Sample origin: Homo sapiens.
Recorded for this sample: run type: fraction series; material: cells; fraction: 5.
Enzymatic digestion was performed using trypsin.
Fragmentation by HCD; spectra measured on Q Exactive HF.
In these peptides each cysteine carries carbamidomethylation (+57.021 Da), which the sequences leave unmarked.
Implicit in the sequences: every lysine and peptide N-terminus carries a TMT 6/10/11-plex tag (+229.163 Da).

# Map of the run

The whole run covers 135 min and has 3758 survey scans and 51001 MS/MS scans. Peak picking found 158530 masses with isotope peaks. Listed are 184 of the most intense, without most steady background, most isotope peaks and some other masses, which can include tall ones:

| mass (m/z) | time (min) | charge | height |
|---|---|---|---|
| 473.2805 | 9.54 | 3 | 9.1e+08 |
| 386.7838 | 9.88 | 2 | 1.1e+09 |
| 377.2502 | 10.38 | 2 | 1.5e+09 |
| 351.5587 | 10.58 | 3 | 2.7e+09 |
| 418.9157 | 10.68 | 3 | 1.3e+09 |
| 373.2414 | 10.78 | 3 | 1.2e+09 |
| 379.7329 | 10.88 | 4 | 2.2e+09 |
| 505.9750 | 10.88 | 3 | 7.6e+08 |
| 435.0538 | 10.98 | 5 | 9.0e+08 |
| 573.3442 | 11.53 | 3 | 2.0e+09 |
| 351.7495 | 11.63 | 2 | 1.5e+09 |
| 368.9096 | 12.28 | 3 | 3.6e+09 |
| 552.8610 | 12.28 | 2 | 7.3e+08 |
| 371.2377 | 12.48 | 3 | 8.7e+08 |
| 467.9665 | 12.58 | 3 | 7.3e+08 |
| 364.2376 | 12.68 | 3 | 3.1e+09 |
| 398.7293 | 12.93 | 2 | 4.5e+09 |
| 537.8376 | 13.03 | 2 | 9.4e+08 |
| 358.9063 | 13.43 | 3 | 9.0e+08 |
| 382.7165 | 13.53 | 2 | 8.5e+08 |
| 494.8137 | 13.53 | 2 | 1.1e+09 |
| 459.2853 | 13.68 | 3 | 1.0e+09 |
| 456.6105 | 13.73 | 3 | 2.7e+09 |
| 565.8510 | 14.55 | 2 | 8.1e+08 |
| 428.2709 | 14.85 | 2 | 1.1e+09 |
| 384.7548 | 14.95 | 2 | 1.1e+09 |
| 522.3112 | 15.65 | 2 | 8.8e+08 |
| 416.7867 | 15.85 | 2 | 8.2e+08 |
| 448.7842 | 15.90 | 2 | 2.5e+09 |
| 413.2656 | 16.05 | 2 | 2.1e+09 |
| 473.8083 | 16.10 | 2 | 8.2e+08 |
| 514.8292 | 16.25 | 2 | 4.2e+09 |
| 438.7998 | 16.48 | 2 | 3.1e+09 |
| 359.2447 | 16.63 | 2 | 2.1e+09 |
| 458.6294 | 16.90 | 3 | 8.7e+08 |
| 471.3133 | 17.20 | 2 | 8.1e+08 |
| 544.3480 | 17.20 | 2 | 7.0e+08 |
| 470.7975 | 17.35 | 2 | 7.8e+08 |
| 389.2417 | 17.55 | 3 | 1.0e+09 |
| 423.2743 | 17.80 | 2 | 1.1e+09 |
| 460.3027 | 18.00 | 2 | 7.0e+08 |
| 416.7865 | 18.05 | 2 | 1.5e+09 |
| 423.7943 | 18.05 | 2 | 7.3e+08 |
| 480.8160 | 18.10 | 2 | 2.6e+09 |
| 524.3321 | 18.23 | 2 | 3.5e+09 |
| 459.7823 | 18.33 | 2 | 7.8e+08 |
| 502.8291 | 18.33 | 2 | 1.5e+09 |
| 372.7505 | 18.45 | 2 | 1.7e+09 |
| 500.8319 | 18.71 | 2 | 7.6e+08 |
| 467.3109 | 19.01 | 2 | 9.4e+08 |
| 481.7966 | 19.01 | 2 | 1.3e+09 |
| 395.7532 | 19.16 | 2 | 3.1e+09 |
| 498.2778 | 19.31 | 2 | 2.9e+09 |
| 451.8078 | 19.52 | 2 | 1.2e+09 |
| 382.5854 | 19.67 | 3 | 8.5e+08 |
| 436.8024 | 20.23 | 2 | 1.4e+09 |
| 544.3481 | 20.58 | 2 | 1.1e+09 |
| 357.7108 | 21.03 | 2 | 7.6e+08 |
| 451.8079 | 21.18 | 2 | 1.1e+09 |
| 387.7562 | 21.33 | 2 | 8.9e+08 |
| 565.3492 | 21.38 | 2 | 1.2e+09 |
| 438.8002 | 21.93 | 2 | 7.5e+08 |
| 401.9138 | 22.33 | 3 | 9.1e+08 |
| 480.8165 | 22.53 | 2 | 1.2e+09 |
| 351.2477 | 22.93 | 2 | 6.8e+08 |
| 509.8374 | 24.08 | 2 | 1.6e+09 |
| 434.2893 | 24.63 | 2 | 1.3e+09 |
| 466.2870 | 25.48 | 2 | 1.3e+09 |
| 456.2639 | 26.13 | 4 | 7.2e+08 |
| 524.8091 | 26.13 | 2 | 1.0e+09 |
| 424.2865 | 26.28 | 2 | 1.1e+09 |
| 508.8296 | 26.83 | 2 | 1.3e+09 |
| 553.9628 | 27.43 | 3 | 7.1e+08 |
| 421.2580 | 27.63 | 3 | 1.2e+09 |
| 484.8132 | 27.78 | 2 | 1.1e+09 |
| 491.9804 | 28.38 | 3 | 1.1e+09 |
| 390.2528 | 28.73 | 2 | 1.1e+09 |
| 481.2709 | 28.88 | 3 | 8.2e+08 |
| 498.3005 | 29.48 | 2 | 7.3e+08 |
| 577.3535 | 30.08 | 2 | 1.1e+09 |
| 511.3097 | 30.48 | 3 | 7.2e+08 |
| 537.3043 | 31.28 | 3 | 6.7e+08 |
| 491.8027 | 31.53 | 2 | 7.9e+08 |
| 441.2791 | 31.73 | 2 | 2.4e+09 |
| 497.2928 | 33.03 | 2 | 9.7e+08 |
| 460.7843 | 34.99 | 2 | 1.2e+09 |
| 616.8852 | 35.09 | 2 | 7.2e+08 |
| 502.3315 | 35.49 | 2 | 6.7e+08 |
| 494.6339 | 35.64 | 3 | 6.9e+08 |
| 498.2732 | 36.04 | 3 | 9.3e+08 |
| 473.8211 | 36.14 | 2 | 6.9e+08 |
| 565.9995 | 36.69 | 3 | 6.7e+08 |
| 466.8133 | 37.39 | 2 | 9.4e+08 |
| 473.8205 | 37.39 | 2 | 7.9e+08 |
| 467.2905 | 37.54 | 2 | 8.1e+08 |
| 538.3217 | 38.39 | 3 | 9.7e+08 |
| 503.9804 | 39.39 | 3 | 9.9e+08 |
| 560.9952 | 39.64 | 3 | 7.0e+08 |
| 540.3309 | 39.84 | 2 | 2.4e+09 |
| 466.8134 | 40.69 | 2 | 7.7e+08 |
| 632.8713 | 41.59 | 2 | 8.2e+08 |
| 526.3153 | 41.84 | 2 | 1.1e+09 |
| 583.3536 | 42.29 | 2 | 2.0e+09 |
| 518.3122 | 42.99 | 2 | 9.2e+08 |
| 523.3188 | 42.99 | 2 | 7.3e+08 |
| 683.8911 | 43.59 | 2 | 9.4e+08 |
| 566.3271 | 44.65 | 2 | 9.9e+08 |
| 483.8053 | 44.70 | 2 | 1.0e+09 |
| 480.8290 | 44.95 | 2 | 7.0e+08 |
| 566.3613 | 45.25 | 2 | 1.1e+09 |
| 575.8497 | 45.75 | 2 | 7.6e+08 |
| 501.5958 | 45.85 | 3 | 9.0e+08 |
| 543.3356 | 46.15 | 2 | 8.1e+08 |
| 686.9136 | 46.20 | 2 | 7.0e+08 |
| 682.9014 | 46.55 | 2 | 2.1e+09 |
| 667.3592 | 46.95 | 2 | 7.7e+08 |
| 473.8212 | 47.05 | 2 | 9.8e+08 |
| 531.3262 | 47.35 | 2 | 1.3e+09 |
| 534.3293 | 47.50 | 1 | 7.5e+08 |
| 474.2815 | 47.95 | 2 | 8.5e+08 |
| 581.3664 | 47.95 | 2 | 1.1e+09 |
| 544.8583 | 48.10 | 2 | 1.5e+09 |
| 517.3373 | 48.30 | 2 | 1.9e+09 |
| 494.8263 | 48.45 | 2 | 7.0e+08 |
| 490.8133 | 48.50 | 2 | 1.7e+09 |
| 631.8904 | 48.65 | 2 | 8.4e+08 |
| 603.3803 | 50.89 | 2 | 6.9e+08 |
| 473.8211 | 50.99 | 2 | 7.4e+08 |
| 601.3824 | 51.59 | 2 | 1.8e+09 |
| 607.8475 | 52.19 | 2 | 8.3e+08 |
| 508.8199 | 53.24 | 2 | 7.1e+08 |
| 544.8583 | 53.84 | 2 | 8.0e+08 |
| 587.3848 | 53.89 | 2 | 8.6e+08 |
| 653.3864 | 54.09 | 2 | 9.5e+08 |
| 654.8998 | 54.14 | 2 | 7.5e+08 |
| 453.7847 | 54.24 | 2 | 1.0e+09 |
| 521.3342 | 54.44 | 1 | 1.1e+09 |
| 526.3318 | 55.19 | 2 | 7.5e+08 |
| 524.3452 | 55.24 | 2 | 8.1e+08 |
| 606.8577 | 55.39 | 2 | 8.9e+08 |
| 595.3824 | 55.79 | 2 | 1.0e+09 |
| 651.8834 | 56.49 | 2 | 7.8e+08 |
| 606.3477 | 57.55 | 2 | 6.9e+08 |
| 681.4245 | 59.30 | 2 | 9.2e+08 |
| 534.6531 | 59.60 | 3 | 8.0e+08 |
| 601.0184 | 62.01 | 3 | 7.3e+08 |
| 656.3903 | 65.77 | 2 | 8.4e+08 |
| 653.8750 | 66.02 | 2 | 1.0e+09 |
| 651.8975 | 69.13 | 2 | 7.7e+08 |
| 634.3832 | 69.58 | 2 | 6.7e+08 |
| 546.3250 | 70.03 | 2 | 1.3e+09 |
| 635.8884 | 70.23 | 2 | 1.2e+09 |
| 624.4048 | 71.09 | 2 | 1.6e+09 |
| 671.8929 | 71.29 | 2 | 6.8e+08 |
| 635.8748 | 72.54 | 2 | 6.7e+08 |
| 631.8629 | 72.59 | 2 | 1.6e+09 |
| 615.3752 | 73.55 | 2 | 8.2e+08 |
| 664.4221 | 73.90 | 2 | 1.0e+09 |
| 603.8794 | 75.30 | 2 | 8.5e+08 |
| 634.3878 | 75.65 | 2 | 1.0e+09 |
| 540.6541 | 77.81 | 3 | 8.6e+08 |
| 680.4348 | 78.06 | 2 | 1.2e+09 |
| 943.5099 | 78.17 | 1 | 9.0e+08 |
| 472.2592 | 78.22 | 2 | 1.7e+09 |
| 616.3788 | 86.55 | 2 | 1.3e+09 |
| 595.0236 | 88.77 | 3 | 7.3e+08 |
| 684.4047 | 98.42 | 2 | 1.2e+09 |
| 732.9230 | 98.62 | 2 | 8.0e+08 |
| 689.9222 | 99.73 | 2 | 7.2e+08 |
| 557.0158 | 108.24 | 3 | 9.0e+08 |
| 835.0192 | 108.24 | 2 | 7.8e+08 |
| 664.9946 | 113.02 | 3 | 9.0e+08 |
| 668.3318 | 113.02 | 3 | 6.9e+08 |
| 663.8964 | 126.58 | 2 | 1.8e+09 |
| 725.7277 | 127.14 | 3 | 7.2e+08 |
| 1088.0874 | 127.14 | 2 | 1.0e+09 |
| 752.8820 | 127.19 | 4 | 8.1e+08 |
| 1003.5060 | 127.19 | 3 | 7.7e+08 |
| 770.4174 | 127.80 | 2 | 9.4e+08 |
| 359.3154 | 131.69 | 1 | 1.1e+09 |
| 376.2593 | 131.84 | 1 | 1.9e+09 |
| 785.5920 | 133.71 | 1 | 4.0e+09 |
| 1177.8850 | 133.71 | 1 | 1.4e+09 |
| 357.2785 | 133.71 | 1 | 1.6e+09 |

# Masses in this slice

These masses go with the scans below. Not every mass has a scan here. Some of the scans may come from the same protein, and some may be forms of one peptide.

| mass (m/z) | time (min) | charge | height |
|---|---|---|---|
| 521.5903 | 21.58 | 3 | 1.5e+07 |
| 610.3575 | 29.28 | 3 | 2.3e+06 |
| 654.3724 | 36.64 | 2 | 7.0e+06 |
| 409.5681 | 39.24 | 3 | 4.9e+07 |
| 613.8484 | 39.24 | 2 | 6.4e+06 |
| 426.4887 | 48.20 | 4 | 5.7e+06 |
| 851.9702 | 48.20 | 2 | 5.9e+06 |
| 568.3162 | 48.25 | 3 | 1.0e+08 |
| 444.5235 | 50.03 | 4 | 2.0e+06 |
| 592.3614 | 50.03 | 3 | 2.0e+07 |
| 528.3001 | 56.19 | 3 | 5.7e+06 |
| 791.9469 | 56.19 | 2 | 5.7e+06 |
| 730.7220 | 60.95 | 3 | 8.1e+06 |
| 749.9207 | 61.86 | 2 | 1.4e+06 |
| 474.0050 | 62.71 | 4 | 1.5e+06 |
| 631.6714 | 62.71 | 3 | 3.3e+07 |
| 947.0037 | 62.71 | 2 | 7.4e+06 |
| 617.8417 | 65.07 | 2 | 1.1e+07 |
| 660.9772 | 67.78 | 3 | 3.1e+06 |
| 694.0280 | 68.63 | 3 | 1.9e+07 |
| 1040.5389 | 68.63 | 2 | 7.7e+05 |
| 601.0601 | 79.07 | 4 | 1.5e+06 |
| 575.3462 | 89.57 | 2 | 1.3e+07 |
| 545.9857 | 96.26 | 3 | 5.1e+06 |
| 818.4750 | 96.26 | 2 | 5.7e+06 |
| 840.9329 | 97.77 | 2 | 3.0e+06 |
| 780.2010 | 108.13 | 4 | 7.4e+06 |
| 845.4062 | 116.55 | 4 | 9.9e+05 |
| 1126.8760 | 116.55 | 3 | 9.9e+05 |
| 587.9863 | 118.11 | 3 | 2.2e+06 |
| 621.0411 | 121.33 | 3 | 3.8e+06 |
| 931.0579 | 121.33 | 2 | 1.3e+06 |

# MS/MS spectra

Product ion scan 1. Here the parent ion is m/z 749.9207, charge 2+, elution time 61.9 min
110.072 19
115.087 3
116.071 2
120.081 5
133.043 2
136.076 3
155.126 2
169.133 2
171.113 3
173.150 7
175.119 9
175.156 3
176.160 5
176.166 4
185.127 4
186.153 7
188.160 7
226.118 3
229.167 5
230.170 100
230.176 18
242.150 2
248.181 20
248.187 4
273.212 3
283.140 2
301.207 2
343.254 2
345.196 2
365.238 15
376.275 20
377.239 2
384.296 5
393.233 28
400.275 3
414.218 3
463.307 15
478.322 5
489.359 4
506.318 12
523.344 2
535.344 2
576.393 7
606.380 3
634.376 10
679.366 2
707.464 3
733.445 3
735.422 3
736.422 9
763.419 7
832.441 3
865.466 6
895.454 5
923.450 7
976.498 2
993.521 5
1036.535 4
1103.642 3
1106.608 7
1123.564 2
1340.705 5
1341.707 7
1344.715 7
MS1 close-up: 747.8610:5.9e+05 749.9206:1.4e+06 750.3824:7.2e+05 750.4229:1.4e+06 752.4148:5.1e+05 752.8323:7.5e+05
Shortlist: {"YLQECLSK": 0.99}
Annotated peaks: 133.043 is immonium C(cam), 136.076 is immonium Y, 230.170 is cleaved tag, 365.238 is a(1), 376.275 is y(1), 393.233 is b(1), 463.307 is y(2), 478.322 is a(2), 506.318 is b(2), 576.393 is y(3), 606.380 is a(3), 634.376 is b(3), 735.422 is a(4), 736.422 is y(4), 763.419 is b(4), 865.466 is y(5), 895.454 is a(5), 923.450 is b(5), 976.498 is y(6)-17, 993.521 is y(6), 1036.535 is b(6), 1106.608 is y(7), 1123.564 is b(7)

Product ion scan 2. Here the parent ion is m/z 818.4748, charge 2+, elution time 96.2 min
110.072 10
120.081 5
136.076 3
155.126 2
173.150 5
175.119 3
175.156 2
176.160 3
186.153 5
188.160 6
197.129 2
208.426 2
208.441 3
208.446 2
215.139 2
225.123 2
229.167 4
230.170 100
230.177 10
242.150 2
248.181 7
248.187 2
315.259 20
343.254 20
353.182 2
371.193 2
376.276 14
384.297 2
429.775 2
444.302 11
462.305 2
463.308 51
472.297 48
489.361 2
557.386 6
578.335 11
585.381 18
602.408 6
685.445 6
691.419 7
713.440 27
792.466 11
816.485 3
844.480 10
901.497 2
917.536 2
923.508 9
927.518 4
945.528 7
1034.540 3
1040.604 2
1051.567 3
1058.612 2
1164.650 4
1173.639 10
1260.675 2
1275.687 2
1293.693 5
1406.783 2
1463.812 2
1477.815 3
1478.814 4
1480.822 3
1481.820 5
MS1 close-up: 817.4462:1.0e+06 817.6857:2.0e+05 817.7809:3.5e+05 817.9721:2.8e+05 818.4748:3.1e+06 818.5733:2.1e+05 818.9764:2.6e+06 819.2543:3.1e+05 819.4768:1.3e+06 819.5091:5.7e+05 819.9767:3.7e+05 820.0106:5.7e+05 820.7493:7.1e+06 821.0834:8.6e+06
Shortlist: {"IELQMTLDSK": 0.99}
Annotated peaks: 197.129 is internal-TL-18, 215.139 is internal-TL, 230.170 is cleaved tag, 242.150 is internal-LQ, 315.259 is a(1), 343.254 is b(1), 353.182 is internal-ELQ-18, 371.193 is internal-ELQ, 376.276 is y(1), 444.302 is a(2), 463.308 is y(2), 472.297 is b(2), 557.386 is a(3), 578.335 is y(3), 585.381 is b(3), 685.445 is a(4), 691.419 is y(4), 713.440 is b(4), 792.466 is y(5), 816.485 is a(5), 844.480 is b(5), 917.536 is a(6), 923.508 is y(6), 927.518 is b(6)-18, 945.528 is b(6), 1034.540 is y(7)-17, 1040.604 is b(7)-18, 1051.567 is y(7), 1058.612 is b(7), 1164.650 is y(8), 1173.639 is b(8), 1260.675 is b(9), 1275.687 is y(9)-18, 1293.693 is y(9)

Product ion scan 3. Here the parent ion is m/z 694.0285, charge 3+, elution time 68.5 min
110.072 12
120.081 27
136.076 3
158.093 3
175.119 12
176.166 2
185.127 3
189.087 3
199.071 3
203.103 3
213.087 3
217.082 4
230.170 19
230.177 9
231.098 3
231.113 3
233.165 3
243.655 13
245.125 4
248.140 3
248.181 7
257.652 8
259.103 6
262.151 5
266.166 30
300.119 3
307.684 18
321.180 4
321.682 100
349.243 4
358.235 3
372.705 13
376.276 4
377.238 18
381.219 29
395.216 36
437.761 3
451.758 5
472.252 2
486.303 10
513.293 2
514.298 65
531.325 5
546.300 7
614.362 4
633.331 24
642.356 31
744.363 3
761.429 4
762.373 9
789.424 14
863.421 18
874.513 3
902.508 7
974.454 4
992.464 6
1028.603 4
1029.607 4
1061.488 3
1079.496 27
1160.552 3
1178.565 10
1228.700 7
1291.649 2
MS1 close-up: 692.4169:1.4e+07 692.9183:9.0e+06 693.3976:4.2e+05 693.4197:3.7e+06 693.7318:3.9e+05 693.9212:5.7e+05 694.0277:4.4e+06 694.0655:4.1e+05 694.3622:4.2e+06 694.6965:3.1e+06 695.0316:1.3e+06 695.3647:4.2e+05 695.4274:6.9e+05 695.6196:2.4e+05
Shortlist: {"FHQFLVSETESGNISR": 0.99}
Annotated peaks: 110.072 is immonium H, 120.081 is immonium F, 158.093 is y(1)-17, 175.119 is y(1), 189.087 is internal-SE-28, 199.071 is internal-SE-18, 203.103 is internal-ET-28, 213.087 is internal-ET-18, 217.082 is internal-SE, 230.170 is cleaved tag, 231.098 is internal-ET, 245.125 is y(2)-17, 257.652 is b(2)(2+), 259.103 is internal-SGN, 262.151 is y(2), 321.682 is b(3)(2+), 349.243 is a(1), 377.238 is b(1), 395.216 is b(4)(2+), 451.758 is b(5)(2+), 472.252 is y(4)-17, 486.303 is a(2), 514.298 is b(2), 546.300 is y(5), 614.362 is a(3), 633.331 is y(6), 642.356 is b(3), 744.363 is y(7)-18, 761.429 is a(4), 762.373 is y(7), 789.424 is b(4), 863.421 is y(8), 874.513 is a(5), 902.508 is b(5), 974.454 is y(9)-18, 992.464 is y(9), 1061.488 is y(10)-18, 1079.496 is y(10), 1160.552 is y(11)-18, 1178.565 is y(11), 1291.649 is y(12)

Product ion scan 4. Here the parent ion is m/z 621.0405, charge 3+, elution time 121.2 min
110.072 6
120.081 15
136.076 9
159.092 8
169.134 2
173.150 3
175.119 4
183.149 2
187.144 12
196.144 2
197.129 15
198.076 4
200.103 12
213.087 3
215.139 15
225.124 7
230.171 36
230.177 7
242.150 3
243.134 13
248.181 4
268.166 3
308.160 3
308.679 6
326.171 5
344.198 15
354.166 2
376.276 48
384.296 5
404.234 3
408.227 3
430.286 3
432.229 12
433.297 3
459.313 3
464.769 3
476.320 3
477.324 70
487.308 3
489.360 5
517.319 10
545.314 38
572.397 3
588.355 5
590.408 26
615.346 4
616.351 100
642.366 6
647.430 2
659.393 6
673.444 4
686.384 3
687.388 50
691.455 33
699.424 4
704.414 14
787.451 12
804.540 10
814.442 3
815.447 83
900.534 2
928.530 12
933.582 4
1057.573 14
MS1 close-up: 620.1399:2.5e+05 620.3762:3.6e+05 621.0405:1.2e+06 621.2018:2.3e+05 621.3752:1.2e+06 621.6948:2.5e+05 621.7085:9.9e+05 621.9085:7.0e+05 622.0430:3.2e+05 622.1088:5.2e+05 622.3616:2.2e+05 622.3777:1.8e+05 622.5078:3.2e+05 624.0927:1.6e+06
Shortlist: {"DSLAAQLEITLTK": 0.99}
Annotated peaks: 187.144 is internal-IT-28, 197.129 is internal-IT-18, 200.103 is internal-AQ, 215.139 is internal-IT, 225.124 is internal-LE-18, 230.171 is cleaved tag, 242.150 is internal-QL, 243.134 is internal-LE, 376.276 is y(1), 404.234 is a(2), 432.229 is b(2), 459.313 is y(2)-18, 477.324 is y(2), 517.319 is a(3), 545.314 is b(3), 572.397 is y(3)-18, 588.355 is a(4), 590.408 is y(3), 616.351 is b(4), 659.393 is a(5), 673.444 is y(4)-18, 687.388 is b(5), 691.455 is y(4), 787.451 is a(6), 804.540 is y(5), 815.447 is b(6), 900.534 is a(7), 928.530 is b(7), 933.582 is y(6), 1057.573 is b(8)

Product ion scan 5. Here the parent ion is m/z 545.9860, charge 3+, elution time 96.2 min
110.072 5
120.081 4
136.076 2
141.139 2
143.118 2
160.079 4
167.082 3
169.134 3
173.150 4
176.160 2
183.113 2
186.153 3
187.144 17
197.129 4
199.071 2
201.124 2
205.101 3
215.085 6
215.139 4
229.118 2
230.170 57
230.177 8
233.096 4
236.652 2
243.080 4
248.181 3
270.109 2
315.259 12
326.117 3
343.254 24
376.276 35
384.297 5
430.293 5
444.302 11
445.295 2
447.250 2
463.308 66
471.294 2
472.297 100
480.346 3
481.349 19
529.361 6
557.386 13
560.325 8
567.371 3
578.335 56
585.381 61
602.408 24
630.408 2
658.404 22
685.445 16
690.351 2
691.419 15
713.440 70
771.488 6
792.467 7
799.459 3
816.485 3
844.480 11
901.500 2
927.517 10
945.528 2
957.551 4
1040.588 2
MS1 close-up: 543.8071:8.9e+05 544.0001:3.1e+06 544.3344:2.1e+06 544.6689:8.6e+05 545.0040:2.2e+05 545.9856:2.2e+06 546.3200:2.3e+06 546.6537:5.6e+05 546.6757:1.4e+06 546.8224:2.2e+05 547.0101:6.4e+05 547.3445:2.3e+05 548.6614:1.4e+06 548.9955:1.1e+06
The same neutral mass as scan 2, at another charge and at about the same time. The peaks in common include that scan's b(4), b(5), b(6), y(1), y(2), y(3), y(4) and y(5).
Shortlist: {"IELQMTLDSK": 0.99}
Annotated peaks: 187.144 is internal-TL-28, 197.129 is internal-TL-18, 201.124 is internal-LD-28, 205.101 is internal-MT-28, 215.085 is internal-MT-18, 215.139 is internal-TL, 229.118 is internal-LD, 230.170 is cleaved tag, 233.096 is internal-MT, 315.259 is a(1), 343.254 is b(1), 376.276 is y(1), 444.302 is a(2), 445.295 is y(2)-18, 463.308 is y(2), 472.297 is b(2), 557.386 is a(3), 560.325 is y(3)-18, 567.371 is b(3)-18, 578.335 is y(3), 585.381 is b(3), 685.445 is a(4), 691.419 is y(4), 713.440 is b(4), 792.467 is y(5), 816.485 is a(5), 844.480 is b(5), 927.517 is b(6)-18, 945.528 is b(6)

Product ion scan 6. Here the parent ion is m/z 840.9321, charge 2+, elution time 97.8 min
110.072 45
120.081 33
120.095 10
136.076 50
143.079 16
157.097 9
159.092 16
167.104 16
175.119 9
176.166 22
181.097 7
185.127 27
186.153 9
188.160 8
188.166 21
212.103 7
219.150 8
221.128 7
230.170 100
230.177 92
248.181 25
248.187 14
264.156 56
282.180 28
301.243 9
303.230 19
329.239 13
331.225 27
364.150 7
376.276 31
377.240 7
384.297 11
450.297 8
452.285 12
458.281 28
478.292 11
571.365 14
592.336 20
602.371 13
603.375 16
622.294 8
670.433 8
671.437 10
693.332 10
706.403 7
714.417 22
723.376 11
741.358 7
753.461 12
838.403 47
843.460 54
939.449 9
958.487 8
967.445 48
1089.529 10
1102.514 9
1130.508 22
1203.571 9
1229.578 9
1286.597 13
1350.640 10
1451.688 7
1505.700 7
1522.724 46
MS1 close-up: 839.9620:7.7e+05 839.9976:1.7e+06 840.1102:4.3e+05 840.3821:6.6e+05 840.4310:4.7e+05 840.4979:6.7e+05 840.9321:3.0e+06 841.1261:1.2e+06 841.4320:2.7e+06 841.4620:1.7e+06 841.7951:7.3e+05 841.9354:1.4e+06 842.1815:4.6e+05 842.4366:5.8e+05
Shortlist: none found

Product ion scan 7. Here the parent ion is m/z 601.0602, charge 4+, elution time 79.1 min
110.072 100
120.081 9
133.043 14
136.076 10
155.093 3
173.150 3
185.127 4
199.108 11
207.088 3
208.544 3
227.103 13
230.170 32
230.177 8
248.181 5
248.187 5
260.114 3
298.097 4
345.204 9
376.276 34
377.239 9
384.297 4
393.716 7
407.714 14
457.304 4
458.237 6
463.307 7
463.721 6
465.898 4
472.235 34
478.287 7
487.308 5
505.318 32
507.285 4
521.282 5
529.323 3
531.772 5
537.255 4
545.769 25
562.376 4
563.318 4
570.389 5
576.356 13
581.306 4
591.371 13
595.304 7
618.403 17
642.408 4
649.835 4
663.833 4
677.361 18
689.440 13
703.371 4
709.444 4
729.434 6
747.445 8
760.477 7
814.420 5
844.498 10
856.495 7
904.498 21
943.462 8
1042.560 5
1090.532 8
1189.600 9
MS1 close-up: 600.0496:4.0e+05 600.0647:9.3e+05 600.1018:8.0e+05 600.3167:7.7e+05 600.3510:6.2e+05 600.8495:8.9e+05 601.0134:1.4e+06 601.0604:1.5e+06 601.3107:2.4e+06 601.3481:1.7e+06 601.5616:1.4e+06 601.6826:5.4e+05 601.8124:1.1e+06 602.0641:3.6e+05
Shortlist: {"FWNHEFVHCAPEIEK": 0.99}
Annotated peaks: 110.072 is immonium H, 120.081 is immonium F, 133.043 is immonium C(cam), 199.108 is internal-PE-28, 227.103 is internal-PE, 230.170 is cleaved tag, 298.097 is internal-HC, 376.276 is y(1), 377.239 is b(1), 407.714 is b(4)(2+), 463.721 is b(5)-17(2+), 472.235 is b(5)(2+), 487.308 is y(2)-18, 505.318 is y(2), 537.255 is b(6)-17(2+), 545.769 is b(6)(2+), 563.318 is b(2), 595.304 is b(7)(2+), 618.403 is y(3), 663.833 is b(8)(2+), 677.361 is b(3), 729.434 is y(4)-18, 747.445 is y(4), 814.420 is b(4), 844.498 is y(5), 943.462 is b(5), 1090.532 is b(6), 1189.600 is b(7)
Further peaks fit a co-eluting peptide: FTLPTDHALAEK, charge 3, m/z 601.01; its peaks: 478.287 is b(2), 576.356 is y(3), 591.371 is b(3), 689.440 is y(4), 760.477 is y(5), 904.498 is b(6)

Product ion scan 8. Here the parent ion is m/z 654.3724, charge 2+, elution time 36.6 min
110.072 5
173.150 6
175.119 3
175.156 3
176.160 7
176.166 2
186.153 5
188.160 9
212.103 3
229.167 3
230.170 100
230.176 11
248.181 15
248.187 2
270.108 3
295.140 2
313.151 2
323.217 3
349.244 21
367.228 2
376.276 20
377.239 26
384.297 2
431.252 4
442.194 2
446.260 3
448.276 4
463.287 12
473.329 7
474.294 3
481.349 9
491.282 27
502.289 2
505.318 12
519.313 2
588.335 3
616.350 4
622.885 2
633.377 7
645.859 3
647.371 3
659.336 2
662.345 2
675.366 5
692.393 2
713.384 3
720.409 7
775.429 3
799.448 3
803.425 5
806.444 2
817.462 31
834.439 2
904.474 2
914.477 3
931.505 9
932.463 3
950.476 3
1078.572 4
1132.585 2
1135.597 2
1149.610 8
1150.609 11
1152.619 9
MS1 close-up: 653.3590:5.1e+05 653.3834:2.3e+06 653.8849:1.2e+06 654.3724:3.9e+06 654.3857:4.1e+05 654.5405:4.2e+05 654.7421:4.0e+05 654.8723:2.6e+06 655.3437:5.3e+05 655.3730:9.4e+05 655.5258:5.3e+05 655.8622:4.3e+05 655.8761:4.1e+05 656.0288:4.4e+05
Shortlist: {"FNPSQEK": 0.99}
Annotated peaks: 212.103 is internal-NP, 230.170 is cleaved tag, 295.140 is internal-PSQ-18, 313.151 is internal-PSQ, 349.244 is a(1), 376.276 is y(1), 377.239 is b(1), 442.194 is internal-PSQE, 463.287 is a(2), 491.282 is b(2), 505.318 is y(2), 588.335 is b(3), 616.350 is y(3)-17, 633.377 is y(3), 645.859 is precursor-17(2+), 647.371 is a(4), 675.366 is b(4), 720.409 is y(4), 775.429 is a(5), 799.448 is y(5)-18, 803.425 is b(5), 817.462 is y(5), 904.474 is a(6), 914.477 is y(6)-17, 931.505 is y(6), 932.463 is b(6)

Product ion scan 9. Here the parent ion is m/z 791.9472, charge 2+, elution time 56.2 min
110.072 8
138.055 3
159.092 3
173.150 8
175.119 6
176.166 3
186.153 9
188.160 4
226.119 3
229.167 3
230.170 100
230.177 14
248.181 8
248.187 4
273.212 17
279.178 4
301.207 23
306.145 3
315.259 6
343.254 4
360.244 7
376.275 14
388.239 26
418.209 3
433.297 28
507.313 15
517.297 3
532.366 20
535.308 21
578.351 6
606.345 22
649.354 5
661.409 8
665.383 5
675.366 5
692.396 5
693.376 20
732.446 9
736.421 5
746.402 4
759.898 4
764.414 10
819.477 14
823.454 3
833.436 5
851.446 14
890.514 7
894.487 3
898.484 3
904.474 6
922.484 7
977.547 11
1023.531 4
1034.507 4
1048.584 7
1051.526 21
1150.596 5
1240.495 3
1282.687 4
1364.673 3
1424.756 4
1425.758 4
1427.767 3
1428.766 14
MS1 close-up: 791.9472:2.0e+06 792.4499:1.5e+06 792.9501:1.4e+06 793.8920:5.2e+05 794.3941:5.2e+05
Shortlist: {"ASFASASAEVGK": 0.99}
Annotated peaks: 230.170 is cleaved tag, 273.212 is a(1), 301.207 is b(1), 306.145 is internal-SFA, 360.244 is a(2), 376.275 is y(1), 388.239 is b(2), 433.297 is y(2), 507.313 is a(3), 517.297 is b(3)-18, 532.366 is y(3), 535.308 is b(3), 578.351 is a(4), 606.345 is b(4), 661.409 is y(4), 665.383 is a(5), 675.366 is b(5)-18, 693.376 is b(5), 732.446 is y(5), 736.421 is a(6), 746.402 is b(6)-18, 764.414 is b(6), 819.477 is y(6), 823.454 is a(7), 833.436 is b(7)-18, 851.446 is b(7), 890.514 is y(7), 894.487 is a(8), 904.474 is b(8)-18, 922.484 is b(8), 977.547 is y(8), 1023.531 is a(9), 1048.584 is y(9), 1051.526 is b(9), 1150.596 is b(10), 1282.687 is y(11)

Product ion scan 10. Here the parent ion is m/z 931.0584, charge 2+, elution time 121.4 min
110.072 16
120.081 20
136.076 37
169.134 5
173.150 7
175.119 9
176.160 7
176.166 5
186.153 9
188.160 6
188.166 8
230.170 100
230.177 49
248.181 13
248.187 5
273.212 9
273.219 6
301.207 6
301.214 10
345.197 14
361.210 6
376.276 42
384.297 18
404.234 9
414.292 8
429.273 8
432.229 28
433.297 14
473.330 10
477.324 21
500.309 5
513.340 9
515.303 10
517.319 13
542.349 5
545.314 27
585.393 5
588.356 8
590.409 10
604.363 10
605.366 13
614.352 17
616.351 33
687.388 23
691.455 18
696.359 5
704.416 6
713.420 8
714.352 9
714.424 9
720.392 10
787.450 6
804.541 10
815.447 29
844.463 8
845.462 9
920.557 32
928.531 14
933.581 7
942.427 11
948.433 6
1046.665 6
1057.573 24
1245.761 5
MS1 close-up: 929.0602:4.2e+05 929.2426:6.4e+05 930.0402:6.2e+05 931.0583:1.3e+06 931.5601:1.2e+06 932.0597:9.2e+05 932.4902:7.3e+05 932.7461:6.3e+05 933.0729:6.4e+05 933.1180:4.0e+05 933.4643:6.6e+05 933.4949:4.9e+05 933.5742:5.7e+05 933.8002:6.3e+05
Same neutral mass as scan 4, at another charge and at about the same time. Recurring here: scan 4's b(7), b(8), y(1), y(2), y(3), y(4), y(5) and y(6).
Shortlist: {"DSLAAQLEITLTK": 0.99}
Annotated peaks: 230.170 is cleaved tag, 345.197 is b(1), 376.276 is y(1), 404.234 is a(2), 429.273 is internal-ITLT, 432.229 is b(2), 477.324 is y(2), 517.319 is a(3), 545.314 is b(3), 588.356 is a(4), 590.409 is y(3), 616.351 is b(4), 687.388 is b(5), 691.455 is y(4), 787.450 is a(6), 804.541 is y(5), 815.447 is b(6), 928.531 is b(7), 933.581 is y(6), 1046.665 is y(7), 1057.573 is b(8), 1245.761 is y(9)

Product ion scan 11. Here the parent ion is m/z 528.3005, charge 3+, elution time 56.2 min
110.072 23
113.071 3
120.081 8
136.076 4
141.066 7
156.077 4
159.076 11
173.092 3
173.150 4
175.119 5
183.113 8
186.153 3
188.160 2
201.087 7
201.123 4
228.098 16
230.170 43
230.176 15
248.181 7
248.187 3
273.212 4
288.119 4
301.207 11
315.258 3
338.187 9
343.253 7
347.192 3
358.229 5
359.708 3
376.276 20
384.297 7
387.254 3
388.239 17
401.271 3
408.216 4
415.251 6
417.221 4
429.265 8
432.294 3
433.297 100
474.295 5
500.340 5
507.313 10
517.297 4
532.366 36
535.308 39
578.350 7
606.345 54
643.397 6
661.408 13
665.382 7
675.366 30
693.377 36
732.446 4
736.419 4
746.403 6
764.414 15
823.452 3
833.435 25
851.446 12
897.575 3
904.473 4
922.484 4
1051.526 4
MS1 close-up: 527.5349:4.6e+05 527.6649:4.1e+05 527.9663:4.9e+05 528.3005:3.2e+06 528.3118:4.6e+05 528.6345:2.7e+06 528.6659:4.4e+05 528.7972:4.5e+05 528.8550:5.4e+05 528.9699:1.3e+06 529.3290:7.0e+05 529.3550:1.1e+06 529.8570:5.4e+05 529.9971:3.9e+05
Same neutral mass as scan 9, at another charge and at about the same time. Recurring here: that scan's b(7), b(8), b(9), y(1), y(2), y(3), y(4) and y(5).
Shortlist: {"ASFASASAEVGK": 0.99}
Annotated peaks: 120.081 is immonium F, 141.066 is internal-AS-18, 159.076 is internal-AS, 173.092 is internal-AE-28, 201.087 is internal-AE, 230.170 is cleaved tag, 273.212 is a(1), 288.119 is internal-SAE, 301.207 is b(1), 376.276 is y(1), 388.239 is b(2), 433.297 is y(2), 507.313 is a(3), 517.297 is b(3)-18, 532.366 is y(3), 535.308 is b(3), 578.350 is a(4), 606.345 is b(4), 643.397 is y(4)-18, 661.408 is y(4), 665.382 is a(5), 675.366 is b(5)-18, 693.377 is b(5), 732.446 is y(5), 736.419 is a(6), 746.403 is b(6)-18, 764.414 is b(6), 823.452 is a(7), 833.435 is b(7)-18, 851.446 is b(7), 904.473 is b(8)-18, 922.484 is b(8), 1051.526 is b(9)

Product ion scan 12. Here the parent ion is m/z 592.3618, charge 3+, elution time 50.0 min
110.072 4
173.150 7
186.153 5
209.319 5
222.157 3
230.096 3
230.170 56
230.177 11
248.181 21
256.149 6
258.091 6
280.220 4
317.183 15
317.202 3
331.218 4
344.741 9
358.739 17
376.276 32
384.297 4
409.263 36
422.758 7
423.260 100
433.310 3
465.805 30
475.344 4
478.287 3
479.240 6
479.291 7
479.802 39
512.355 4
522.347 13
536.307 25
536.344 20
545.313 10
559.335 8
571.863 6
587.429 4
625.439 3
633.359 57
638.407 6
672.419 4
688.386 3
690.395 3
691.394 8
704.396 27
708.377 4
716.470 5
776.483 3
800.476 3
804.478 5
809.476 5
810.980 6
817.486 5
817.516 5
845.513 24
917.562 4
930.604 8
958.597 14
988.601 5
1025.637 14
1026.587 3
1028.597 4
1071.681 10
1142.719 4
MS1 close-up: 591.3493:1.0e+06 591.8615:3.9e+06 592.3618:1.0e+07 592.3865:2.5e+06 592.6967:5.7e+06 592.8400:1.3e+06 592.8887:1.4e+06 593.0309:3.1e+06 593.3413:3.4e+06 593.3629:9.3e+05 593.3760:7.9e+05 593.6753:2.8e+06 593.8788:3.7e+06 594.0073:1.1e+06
Shortlist: {"KEEIIAPCK": 0.99}
Annotated peaks: 230.096 is internal-PC-28, 230.170 is cleaved tag, 258.091 is internal-PC, 317.183 is y(3)(2+), 358.739 is b(2)(2+), 376.276 is y(1), 423.260 is b(3)(2+), 479.802 is b(4)(2+), 536.307 is y(2), 536.344 is b(5)(2+), 571.863 is b(6)(2+), 587.429 is b(1), 633.359 is y(3), 691.394 is b(8)-18(2+), 704.396 is y(4), 716.470 is b(2), 817.486 is y(5), 817.516 is a(3), 845.513 is b(3), 930.604 is a(4), 958.597 is b(4), 1071.681 is b(5), 1142.719 is b(6)

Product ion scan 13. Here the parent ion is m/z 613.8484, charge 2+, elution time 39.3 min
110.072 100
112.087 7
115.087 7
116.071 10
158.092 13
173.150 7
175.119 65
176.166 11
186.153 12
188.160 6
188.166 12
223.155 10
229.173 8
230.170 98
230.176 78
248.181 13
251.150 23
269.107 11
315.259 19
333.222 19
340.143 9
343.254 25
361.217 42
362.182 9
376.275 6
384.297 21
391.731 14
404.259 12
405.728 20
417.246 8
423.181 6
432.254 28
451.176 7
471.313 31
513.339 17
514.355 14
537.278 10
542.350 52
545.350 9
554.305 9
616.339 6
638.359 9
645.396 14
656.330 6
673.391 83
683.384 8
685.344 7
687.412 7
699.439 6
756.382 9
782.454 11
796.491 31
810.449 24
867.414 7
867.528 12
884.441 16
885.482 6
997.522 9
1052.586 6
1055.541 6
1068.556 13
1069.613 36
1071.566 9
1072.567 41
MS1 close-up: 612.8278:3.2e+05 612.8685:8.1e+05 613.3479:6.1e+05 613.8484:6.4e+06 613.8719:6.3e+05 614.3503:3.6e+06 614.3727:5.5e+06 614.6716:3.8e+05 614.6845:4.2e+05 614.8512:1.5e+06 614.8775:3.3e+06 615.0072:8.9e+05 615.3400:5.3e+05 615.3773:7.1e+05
Shortlist: {"LQAMHLER": 0.99}
Annotated peaks: 110.072 is immonium H, 112.087 is immonium R-17, 158.092 is y(1)-17, 175.119 is y(1), 223.155 is internal-HL-28, 230.170 is cleaved tag, 251.150 is internal-HL, 269.107 is internal-MH, 315.259 is a(1), 340.143 is internal-AMH, 343.254 is b(1), 405.728 is b(5)(2+), 417.246 is y(3), 471.313 is b(2), 514.355 is a(3), 537.278 is y(4)-17, 542.350 is b(3), 554.305 is y(4), 645.396 is a(4), 673.391 is b(4), 685.344 is y(5), 756.382 is y(6), 782.454 is a(5), 810.449 is b(5), 867.414 is y(7)-17, 884.441 is y(7), 1052.586 is b(7)

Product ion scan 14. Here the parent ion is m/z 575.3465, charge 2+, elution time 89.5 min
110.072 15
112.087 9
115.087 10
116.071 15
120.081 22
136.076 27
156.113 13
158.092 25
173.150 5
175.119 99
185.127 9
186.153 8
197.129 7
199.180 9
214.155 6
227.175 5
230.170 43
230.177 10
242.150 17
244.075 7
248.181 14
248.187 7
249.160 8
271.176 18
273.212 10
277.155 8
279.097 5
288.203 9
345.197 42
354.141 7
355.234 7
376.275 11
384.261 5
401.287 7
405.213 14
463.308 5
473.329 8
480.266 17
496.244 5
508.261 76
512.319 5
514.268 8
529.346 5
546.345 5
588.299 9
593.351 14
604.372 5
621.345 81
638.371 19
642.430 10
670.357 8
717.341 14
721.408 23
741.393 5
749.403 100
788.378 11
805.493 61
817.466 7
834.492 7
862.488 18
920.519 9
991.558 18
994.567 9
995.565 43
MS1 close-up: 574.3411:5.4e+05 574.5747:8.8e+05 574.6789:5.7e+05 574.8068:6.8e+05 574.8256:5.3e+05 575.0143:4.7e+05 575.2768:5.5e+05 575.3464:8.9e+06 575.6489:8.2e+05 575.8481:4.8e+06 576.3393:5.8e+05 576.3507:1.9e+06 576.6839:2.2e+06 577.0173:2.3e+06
Shortlist: {"DYLQLLR": 0.99}
Annotated peaks: 112.087 is immonium R-17, 136.076 is immonium Y, 158.092 is y(1)-17, 175.119 is y(1), 199.180 is internal-LL-28, 214.155 is internal-LQ-28, 227.175 is internal-LL, 230.170 is cleaved tag, 242.150 is internal-LQ, 249.160 is internal-YL-28, 271.176 is y(2)-17, 277.155 is internal-YL, 288.203 is y(2), 345.197 is b(1), 355.234 is internal-LQL, 384.261 is y(3)-17, 401.287 is y(3), 405.213 is internal-YLQ, 480.266 is a(2), 508.261 is b(2), 512.319 is y(4)-17, 529.346 is y(4), 593.351 is a(3), 621.345 is b(3), 642.430 is y(5), 721.408 is a(4), 749.403 is b(4), 805.493 is y(6), 834.492 is a(5), 862.488 is b(5)

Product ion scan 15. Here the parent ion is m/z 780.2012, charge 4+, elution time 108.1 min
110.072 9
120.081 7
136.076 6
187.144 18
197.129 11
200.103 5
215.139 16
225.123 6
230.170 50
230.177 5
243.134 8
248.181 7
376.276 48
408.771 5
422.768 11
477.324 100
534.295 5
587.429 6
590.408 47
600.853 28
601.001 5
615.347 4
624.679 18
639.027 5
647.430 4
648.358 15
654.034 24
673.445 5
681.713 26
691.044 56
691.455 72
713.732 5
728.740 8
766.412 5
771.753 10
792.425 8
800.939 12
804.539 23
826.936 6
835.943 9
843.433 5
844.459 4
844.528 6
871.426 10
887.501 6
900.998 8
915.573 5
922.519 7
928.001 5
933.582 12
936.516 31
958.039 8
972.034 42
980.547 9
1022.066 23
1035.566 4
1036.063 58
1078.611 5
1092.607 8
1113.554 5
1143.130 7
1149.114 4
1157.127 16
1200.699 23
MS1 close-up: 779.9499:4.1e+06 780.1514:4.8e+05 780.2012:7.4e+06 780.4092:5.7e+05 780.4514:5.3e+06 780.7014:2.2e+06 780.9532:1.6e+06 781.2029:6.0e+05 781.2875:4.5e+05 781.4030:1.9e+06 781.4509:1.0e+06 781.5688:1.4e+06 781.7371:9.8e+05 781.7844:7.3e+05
Shortlist: {"KQELQDERDSLAAQLEITLTK picked at isotope +1": 0.99}
Annotated peaks: 187.144 is internal-IT-28, 197.129 is internal-IT-18, 200.103 is internal-AQ, 215.139 is internal-IT, 225.123 is internal-EL-18, 230.170 is cleaved tag, 243.134 is internal-EL, 376.276 is y(1), 422.768 is b(3)(2+), 477.324 is y(2), 534.295 is b(9)(3+), 587.429 is b(1), 590.408 is y(3), 600.853 is b(6)(2+), 601.001 is b(11)(3+), 624.679 is b(12)(3+), 648.358 is b(13)(3+), 673.445 is y(4)-18, 691.044 is b(14)(3+), 691.455 is y(4), 728.740 is b(15)(3+), 771.753 is b(16)(3+), 792.425 is b(9)-17(2+), 800.939 is b(9)(2+), 804.539 is y(5), 835.943 is b(10)-17(2+), 844.459 is b(10)(2+), 844.528 is b(3), 900.998 is b(11)(2+), 915.573 is y(6)-18, 928.001 is b(12)-17(2+), 933.582 is y(6), 936.516 is b(12)(2+), 972.034 is b(13)(2+), 1036.063 is b(14)(2+), 1092.607 is b(15)(2+), 1157.127 is b(16)(2+), 1200.699 is b(6)

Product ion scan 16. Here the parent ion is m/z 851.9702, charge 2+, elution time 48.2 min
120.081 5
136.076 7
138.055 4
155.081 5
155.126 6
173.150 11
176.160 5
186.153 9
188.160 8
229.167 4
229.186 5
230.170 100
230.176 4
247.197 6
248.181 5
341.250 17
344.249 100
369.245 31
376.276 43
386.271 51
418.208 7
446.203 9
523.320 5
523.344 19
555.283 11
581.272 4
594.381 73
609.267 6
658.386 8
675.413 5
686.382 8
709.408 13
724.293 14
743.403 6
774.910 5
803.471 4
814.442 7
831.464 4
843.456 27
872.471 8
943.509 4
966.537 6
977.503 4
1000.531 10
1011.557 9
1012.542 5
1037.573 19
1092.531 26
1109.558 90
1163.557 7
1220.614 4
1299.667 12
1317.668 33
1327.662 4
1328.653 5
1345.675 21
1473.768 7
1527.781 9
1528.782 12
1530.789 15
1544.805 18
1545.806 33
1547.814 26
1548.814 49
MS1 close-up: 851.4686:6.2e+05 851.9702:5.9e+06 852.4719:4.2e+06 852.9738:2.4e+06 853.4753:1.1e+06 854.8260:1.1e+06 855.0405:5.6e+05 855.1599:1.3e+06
Shortlist: {"RPGYGAYDAFK": 0.99}
Annotated peaks: 120.081 is immonium F, 136.076 is immonium Y, 155.081 is internal-PG, 230.170 is cleaved tag, 376.276 is y(1), 386.271 is b(1), 446.203 is internal-PGYGA, 523.320 is b(3)-17, 523.344 is y(2), 555.283 is b(8)(2+), 594.381 is y(3), 609.267 is internal-PGYGAY, 686.382 is b(4)-17, 709.408 is y(4), 743.403 is b(5)-17, 803.471 is a(6), 814.442 is b(6)-17, 831.464 is b(6), 843.456 is precursor-17(2+), 872.471 is y(5), 943.509 is y(6), 977.503 is b(7)-17, 1000.531 is y(7), 1092.531 is b(8)-17, 1109.558 is b(8), 1220.614 is y(9), 1299.667 is y(10)-18, 1317.668 is y(10), 1327.662 is b(10)

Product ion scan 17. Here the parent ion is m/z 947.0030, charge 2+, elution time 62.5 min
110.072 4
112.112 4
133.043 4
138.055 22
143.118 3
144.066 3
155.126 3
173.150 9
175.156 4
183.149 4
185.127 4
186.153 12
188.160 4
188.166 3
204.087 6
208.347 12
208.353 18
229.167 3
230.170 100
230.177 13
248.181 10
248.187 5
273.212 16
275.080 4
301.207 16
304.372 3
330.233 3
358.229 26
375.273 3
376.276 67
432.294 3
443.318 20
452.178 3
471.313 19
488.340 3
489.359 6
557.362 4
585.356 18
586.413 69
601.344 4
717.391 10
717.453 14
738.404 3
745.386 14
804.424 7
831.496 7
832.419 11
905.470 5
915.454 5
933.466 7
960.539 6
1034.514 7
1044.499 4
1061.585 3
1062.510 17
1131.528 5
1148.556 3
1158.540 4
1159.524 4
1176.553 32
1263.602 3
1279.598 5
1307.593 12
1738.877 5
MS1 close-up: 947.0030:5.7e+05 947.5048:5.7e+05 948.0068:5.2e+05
Shortlist: {"AGLNCSTENMPIK": 0.99}
Annotated peaks: 133.043 is immonium C(cam), 230.170 is cleaved tag, 273.212 is a(1), 275.080 is internal-NC, 301.207 is b(1), 330.233 is a(2), 358.229 is b(2), 376.276 is y(1), 443.318 is a(3), 471.313 is b(3), 489.359 is y(2), 557.362 is a(4), 585.356 is b(4), 586.413 is y(3), 717.391 is a(5), 717.453 is y(4), 745.386 is b(5), 804.424 is a(6), 831.496 is y(5), 832.419 is b(6), 905.470 is a(7), 915.454 is b(7)-18, 933.466 is b(7), 960.539 is y(6), 1034.514 is a(8), 1044.499 is b(8)-18, 1061.585 is y(7), 1062.510 is b(8), 1148.556 is a(9), 1158.540 is b(9)-18, 1159.524 is b(9)-17, 1176.553 is b(9), 1279.598 is a(10), 1307.593 is b(10)

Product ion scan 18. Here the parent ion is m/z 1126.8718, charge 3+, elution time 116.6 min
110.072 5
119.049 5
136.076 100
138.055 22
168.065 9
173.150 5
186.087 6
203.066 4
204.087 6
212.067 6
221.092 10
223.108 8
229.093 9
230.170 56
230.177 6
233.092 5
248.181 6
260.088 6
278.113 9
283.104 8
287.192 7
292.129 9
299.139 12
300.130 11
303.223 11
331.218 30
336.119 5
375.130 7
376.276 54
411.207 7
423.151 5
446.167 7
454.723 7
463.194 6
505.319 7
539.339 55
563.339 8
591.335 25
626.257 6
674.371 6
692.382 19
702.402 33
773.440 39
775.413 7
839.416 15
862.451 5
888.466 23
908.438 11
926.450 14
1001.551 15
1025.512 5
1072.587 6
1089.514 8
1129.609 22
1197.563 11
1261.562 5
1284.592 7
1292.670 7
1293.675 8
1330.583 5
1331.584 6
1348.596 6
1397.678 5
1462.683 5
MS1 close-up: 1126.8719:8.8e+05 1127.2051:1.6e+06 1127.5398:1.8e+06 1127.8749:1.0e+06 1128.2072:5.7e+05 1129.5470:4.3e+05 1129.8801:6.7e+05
Shortlist: {"TPYTM[+15.9949]SYGDSLYYNNAYGALDAYYK": 0.99}
Annotated peaks: 136.076 is immonium Y, 186.087 is internal-NA, 203.066 is internal-DS, 221.092 is internal-YG, 229.093 is internal-NN, 230.170 is cleaved tag, 260.088 is internal-GDS, 278.113 is internal-YN, 292.129 is internal-AYG, 300.130 is internal-NNA, 303.223 is a(1), 331.218 is b(1), 336.119 is internal-YGD, 376.276 is y(1), 423.151 is internal-SYGD, 463.194 is internal-YNNA, 539.339 is y(2), 563.339 is a(3), 591.335 is b(3), 674.371 is b(4)-18, 692.382 is b(4), 702.402 is y(3), 773.440 is y(4), 775.413 is b(5)-64, 839.416 is b(5), 862.451 is b(6)-64, 888.466 is y(5), 908.438 is b(6)-18, 926.450 is b(6), 1001.551 is y(6), 1025.512 is b(7)-64, 1072.587 is y(7), 1089.514 is b(7), 1129.609 is y(8), 1197.563 is b(9)-64, 1261.562 is b(9), 1284.592 is b(10)-64, 1292.670 is y(9), 1293.675 is y(9) M+1, 1330.583 is b(10)-18, 1331.584 is b(10)-18 M+1, 1348.596 is b(10), 1397.678 is b(11)-64

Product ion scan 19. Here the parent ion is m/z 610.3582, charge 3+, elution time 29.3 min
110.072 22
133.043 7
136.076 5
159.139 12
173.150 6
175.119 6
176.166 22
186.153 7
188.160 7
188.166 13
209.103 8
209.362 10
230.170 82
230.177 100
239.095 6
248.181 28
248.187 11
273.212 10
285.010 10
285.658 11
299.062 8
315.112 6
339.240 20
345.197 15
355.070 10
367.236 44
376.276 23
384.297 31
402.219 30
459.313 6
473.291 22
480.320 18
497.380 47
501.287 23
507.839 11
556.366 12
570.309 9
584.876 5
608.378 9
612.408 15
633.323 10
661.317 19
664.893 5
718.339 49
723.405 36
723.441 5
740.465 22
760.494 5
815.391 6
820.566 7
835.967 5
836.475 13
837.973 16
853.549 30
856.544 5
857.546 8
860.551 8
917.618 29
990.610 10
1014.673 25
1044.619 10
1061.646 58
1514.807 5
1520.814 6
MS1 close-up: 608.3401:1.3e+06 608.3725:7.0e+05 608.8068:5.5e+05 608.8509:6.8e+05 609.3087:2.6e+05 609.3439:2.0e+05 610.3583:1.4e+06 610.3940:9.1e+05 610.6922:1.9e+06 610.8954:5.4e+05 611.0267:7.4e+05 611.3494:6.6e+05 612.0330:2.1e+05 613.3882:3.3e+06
Shortlist: {"DGVCGPPPSKK": 0.99}
Annotated peaks: 133.043 is immonium C(cam), 230.170 is cleaved tag, 315.112 is internal-CGP, 345.197 is b(1), 376.276 is y(1), 402.219 is b(2), 459.313 is y(4)(2+), 473.291 is a(3), 501.287 is b(3), 507.839 is y(5)(2+), 556.366 is y(6)(2+), 584.876 is y(7)(2+), 633.323 is a(4), 661.317 is b(4), 664.893 is y(8)(2+), 718.339 is b(5), 815.391 is b(6), 820.566 is y(3), 917.618 is y(4), 1014.673 is y(5)

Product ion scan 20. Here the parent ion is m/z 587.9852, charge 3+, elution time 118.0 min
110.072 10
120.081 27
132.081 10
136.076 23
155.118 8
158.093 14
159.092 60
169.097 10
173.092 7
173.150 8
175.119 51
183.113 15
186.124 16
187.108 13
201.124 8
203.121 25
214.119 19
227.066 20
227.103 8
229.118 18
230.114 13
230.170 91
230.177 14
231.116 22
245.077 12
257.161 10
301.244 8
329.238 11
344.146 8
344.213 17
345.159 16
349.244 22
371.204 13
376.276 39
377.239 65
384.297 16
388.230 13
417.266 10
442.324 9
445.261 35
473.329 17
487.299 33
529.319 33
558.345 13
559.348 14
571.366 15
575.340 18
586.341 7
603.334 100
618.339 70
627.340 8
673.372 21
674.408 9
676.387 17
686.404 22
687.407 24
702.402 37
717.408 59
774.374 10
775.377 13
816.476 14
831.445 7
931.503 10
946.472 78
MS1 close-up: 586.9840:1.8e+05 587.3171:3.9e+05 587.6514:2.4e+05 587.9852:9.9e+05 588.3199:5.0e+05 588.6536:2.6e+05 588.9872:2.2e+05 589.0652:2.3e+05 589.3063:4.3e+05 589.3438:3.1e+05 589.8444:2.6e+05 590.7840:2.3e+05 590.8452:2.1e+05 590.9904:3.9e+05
Shortlist: {"FPEVEDVVMVNVR": 0.99}
Annotated peaks: 120.081 is immonium F, 158.093 is y(1)-17, 175.119 is y(1), 186.124 is internal-VN-28, 201.124 is internal-EV-28, 203.121 is internal-VM-28, 214.119 is internal-VN, 227.066 is internal-ED-18, 227.103 is internal-PE, 229.118 is internal-EV, 230.170 is cleaved tag, 231.116 is internal-VM, 245.077 is internal-ED, 257.161 is y(2)-17, 344.146 is internal-VED, 345.159 is internal-MVN, 349.244 is a(1), 371.204 is y(3)-17, 377.239 is b(1), 388.230 is y(3), 487.299 is y(4), 575.340 is a(3), 603.334 is b(3), 618.339 is y(5), 674.408 is a(4), 702.402 is b(4), 717.408 is y(6), 816.476 is y(7), 831.445 is b(5), 931.503 is y(8), 946.472 is b(6)

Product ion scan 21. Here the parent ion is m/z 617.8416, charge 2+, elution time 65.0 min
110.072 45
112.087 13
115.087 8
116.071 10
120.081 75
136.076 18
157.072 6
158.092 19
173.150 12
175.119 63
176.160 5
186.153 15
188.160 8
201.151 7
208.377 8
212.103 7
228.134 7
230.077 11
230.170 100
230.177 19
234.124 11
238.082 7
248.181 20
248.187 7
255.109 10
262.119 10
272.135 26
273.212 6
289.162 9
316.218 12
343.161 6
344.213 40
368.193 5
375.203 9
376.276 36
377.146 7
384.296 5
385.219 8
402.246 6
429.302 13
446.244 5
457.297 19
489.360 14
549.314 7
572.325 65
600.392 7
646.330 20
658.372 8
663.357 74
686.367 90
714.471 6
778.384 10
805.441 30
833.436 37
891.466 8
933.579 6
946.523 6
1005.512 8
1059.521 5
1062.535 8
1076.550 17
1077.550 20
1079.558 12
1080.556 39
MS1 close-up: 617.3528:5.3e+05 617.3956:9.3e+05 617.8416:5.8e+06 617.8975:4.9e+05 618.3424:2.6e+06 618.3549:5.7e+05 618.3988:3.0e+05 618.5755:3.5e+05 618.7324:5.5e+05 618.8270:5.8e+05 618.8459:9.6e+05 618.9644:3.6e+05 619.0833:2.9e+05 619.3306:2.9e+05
Shortlist: {"NIDNFLNR": 0.99}
Annotated peaks: 112.087 is immonium R-17, 120.081 is immonium F, 158.092 is y(1)-17, 175.119 is y(1), 228.134 is internal-LN, 230.077 is internal-DN, 230.170 is cleaved tag, 234.124 is internal-NF-28, 262.119 is internal-NF, 272.135 is y(2)-17, 289.162 is y(2), 316.218 is a(1), 343.161 is internal-IDN, 344.213 is b(1), 375.203 is internal-NFL, 377.146 is internal-DNF, 385.219 is y(3)-17, 402.246 is y(3), 429.302 is a(2), 457.297 is b(2), 549.314 is y(4), 572.325 is b(3), 646.330 is y(5)-17, 658.372 is a(4), 663.357 is y(5), 686.367 is b(4), 778.384 is y(6), 805.441 is a(5), 833.436 is b(5), 891.466 is y(7), 946.523 is b(6)

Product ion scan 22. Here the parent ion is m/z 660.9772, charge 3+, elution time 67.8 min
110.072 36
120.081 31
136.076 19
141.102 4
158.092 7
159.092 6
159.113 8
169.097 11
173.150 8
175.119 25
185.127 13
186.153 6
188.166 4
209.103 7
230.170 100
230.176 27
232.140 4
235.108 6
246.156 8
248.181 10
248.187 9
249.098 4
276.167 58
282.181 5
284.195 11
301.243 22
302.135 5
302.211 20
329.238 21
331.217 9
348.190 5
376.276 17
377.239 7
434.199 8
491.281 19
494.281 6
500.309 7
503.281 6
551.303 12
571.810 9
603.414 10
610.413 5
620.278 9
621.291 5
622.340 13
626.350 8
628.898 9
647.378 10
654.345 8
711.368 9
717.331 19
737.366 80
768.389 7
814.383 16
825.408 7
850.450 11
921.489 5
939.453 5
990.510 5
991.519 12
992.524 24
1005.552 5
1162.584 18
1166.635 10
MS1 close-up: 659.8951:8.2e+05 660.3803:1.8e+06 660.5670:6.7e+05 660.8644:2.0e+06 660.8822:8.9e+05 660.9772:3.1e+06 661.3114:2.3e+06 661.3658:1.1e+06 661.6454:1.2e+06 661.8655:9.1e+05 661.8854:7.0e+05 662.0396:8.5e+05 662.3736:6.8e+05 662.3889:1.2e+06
Shortlist: {"FNYGGGNNNPPWGSDR": 0.99}
Annotated peaks: 120.081 is immonium F, 136.076 is immonium Y, 158.092 is y(1)-17, 159.092 is immonium W, 175.119 is y(1), 230.170 is cleaved tag, 377.239 is b(1), 434.199 is y(4), 491.281 is b(2), 620.278 is y(5), 626.350 is a(3), 654.345 is b(3), 711.368 is b(4), 717.331 is y(6), 768.389 is b(5), 814.383 is y(7), 825.408 is b(6), 939.453 is b(7)

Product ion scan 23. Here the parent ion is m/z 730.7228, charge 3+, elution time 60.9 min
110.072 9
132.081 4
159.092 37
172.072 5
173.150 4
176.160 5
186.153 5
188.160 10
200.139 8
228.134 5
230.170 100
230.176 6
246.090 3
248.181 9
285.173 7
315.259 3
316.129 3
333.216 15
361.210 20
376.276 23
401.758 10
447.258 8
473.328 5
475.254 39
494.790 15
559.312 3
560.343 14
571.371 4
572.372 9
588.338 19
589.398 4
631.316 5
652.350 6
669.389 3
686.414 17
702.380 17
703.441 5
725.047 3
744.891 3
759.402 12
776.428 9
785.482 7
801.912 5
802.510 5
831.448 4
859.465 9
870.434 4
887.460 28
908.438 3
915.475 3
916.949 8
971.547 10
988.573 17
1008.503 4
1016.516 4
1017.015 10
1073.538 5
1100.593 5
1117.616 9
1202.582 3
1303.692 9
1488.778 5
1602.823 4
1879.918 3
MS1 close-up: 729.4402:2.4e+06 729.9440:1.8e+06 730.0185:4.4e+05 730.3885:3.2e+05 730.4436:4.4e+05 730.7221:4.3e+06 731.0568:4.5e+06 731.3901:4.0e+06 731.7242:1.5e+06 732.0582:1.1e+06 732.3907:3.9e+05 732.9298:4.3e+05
Shortlist: {"MNINGQWEGEVNGRK": 0.99}
Annotated peaks: 159.092 is immonium W, 172.072 is internal-NG, 200.139 is internal-NI-28, 228.134 is internal-NI, 230.170 is cleaved tag, 316.129 is internal-WE, 333.216 is a(1), 361.210 is b(1), 376.276 is y(1), 401.758 is y(5)(2+), 447.258 is a(2), 475.254 is b(2), 494.790 is y(7)(2+), 559.312 is y(8)(2+), 560.343 is a(3), 572.372 is y(3)-17, 588.338 is b(3), 589.398 is y(3), 652.350 is y(9)(2+), 686.414 is y(4)-17, 702.380 is b(4), 703.441 is y(4), 725.047 is precursor-17(3+), 744.891 is y(11)(2+), 759.402 is b(5), 785.482 is y(5)-17, 801.912 is y(12)(2+), 802.510 is y(5), 859.465 is a(6), 870.434 is b(6)-17, 887.460 is b(6), 915.475 is y(14)(2+), 971.547 is y(7)-17, 988.573 is y(7), 1073.538 is b(7), 1100.593 is y(8)-17, 1117.616 is y(8), 1202.582 is b(8), 1303.692 is y(9), 1488.778 is y(11), 1602.823 is y(12)

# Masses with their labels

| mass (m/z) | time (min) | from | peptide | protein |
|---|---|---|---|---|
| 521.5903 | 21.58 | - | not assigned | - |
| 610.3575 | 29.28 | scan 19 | DGVCGPPPSKK | NSUN2 |
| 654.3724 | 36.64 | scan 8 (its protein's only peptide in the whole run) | FNPSQEK | SLC26A3 (rests on one peptide) |
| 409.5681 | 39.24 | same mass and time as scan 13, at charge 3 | LQAMHLER | NSUN2 |
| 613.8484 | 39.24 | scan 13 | LQAMHLER | NSUN2 |
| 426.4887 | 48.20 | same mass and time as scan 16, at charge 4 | RPGYGAYDAFK | EIF2S1 |
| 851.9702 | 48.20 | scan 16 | RPGYGAYDAFK | EIF2S1 |
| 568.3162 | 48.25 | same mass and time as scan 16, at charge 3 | RPGYGAYDAFK | EIF2S1 |
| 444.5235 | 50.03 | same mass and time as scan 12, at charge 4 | KEEIIAPCK | ROCK2 |
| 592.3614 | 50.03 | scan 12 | KEEIIAPCK | ROCK2 |
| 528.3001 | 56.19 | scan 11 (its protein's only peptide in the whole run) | ASFASASAEVGK | RRP8 (rests on one peptide) |
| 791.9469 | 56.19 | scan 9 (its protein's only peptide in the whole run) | ASFASASAEVGK | RRP8 (rests on one peptide) |
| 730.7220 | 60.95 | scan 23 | MNINGQWEGEVNGRK | CRKL |
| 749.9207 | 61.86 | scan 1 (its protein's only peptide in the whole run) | YLQECLSK | RUFY2 (rests on one peptide) |
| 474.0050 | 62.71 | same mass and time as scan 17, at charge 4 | AGLNCSTENMPIK | EIF2S1 |
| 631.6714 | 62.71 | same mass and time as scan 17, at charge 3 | AGLNCSTENMPIK | EIF2S1 |
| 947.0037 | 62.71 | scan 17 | AGLNCSTENMPIK | EIF2S1 |
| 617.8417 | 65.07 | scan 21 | NIDNFLNR | ROCK2 |
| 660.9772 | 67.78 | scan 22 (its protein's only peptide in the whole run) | FNYGGGNNNPPWGSDR | CHD2 (rests on one peptide) |
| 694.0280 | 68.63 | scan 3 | FHQFLVSETESGNISR | NSUN2 |
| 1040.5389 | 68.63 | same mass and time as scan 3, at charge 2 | FHQFLVSETESGNISR | NSUN2 |
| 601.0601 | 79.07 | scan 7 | FWNHEFVHCAPEIEK | CNOT1 |
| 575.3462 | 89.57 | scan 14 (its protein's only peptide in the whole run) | DYLQLLR | SLC35A4 (rests on one peptide) |
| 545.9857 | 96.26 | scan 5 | IELQMTLDSK | ROCK2 |
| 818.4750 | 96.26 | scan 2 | IELQMTLDSK | ROCK2 |
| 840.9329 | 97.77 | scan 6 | not assigned | - |
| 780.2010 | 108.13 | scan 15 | KQELQDERDSLAAQLEITLTK picked at isotope +1 | ROCK2 |
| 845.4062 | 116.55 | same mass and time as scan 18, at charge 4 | TPYTM[+15.9949]SYGDSLYYNNAYGALDAYYK | RBM4 |
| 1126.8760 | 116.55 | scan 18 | TPYTM[+15.9949]SYGDSLYYNNAYGALDAYYK | RBM4 |
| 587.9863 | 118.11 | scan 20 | FPEVEDVVMVNVR | EIF2S1 |
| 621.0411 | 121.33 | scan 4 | DSLAAQLEITLTK | ROCK2 |
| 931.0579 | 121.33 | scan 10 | DSLAAQLEITLTK | ROCK2 |

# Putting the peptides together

- Scans 2, 4, 5, 10, 12, 15 and 21: 5 peptides of Rho-associated protein kinase 2 (ROCK2, O75116). These scans cover residues 67-74, 901-921, 1103-1112 and 1308-1316 of its 1388 residues.
- Scans 3, 13 and 19: 3 peptides of RNA cytosine C(5)-methyltransferase NSUN2 (NSUN2, Q08J23). These scans cover residues 145-160, 401-408 and 499-509 of its 767 residues.
- Scans 16, 17 and 20: 3 peptides of Eukaryotic translation initiation factor 2 subunit 1 (EIF2S1, P05198). These scans cover residues 13-25, 144-154 and 214-226 of its 315 residues.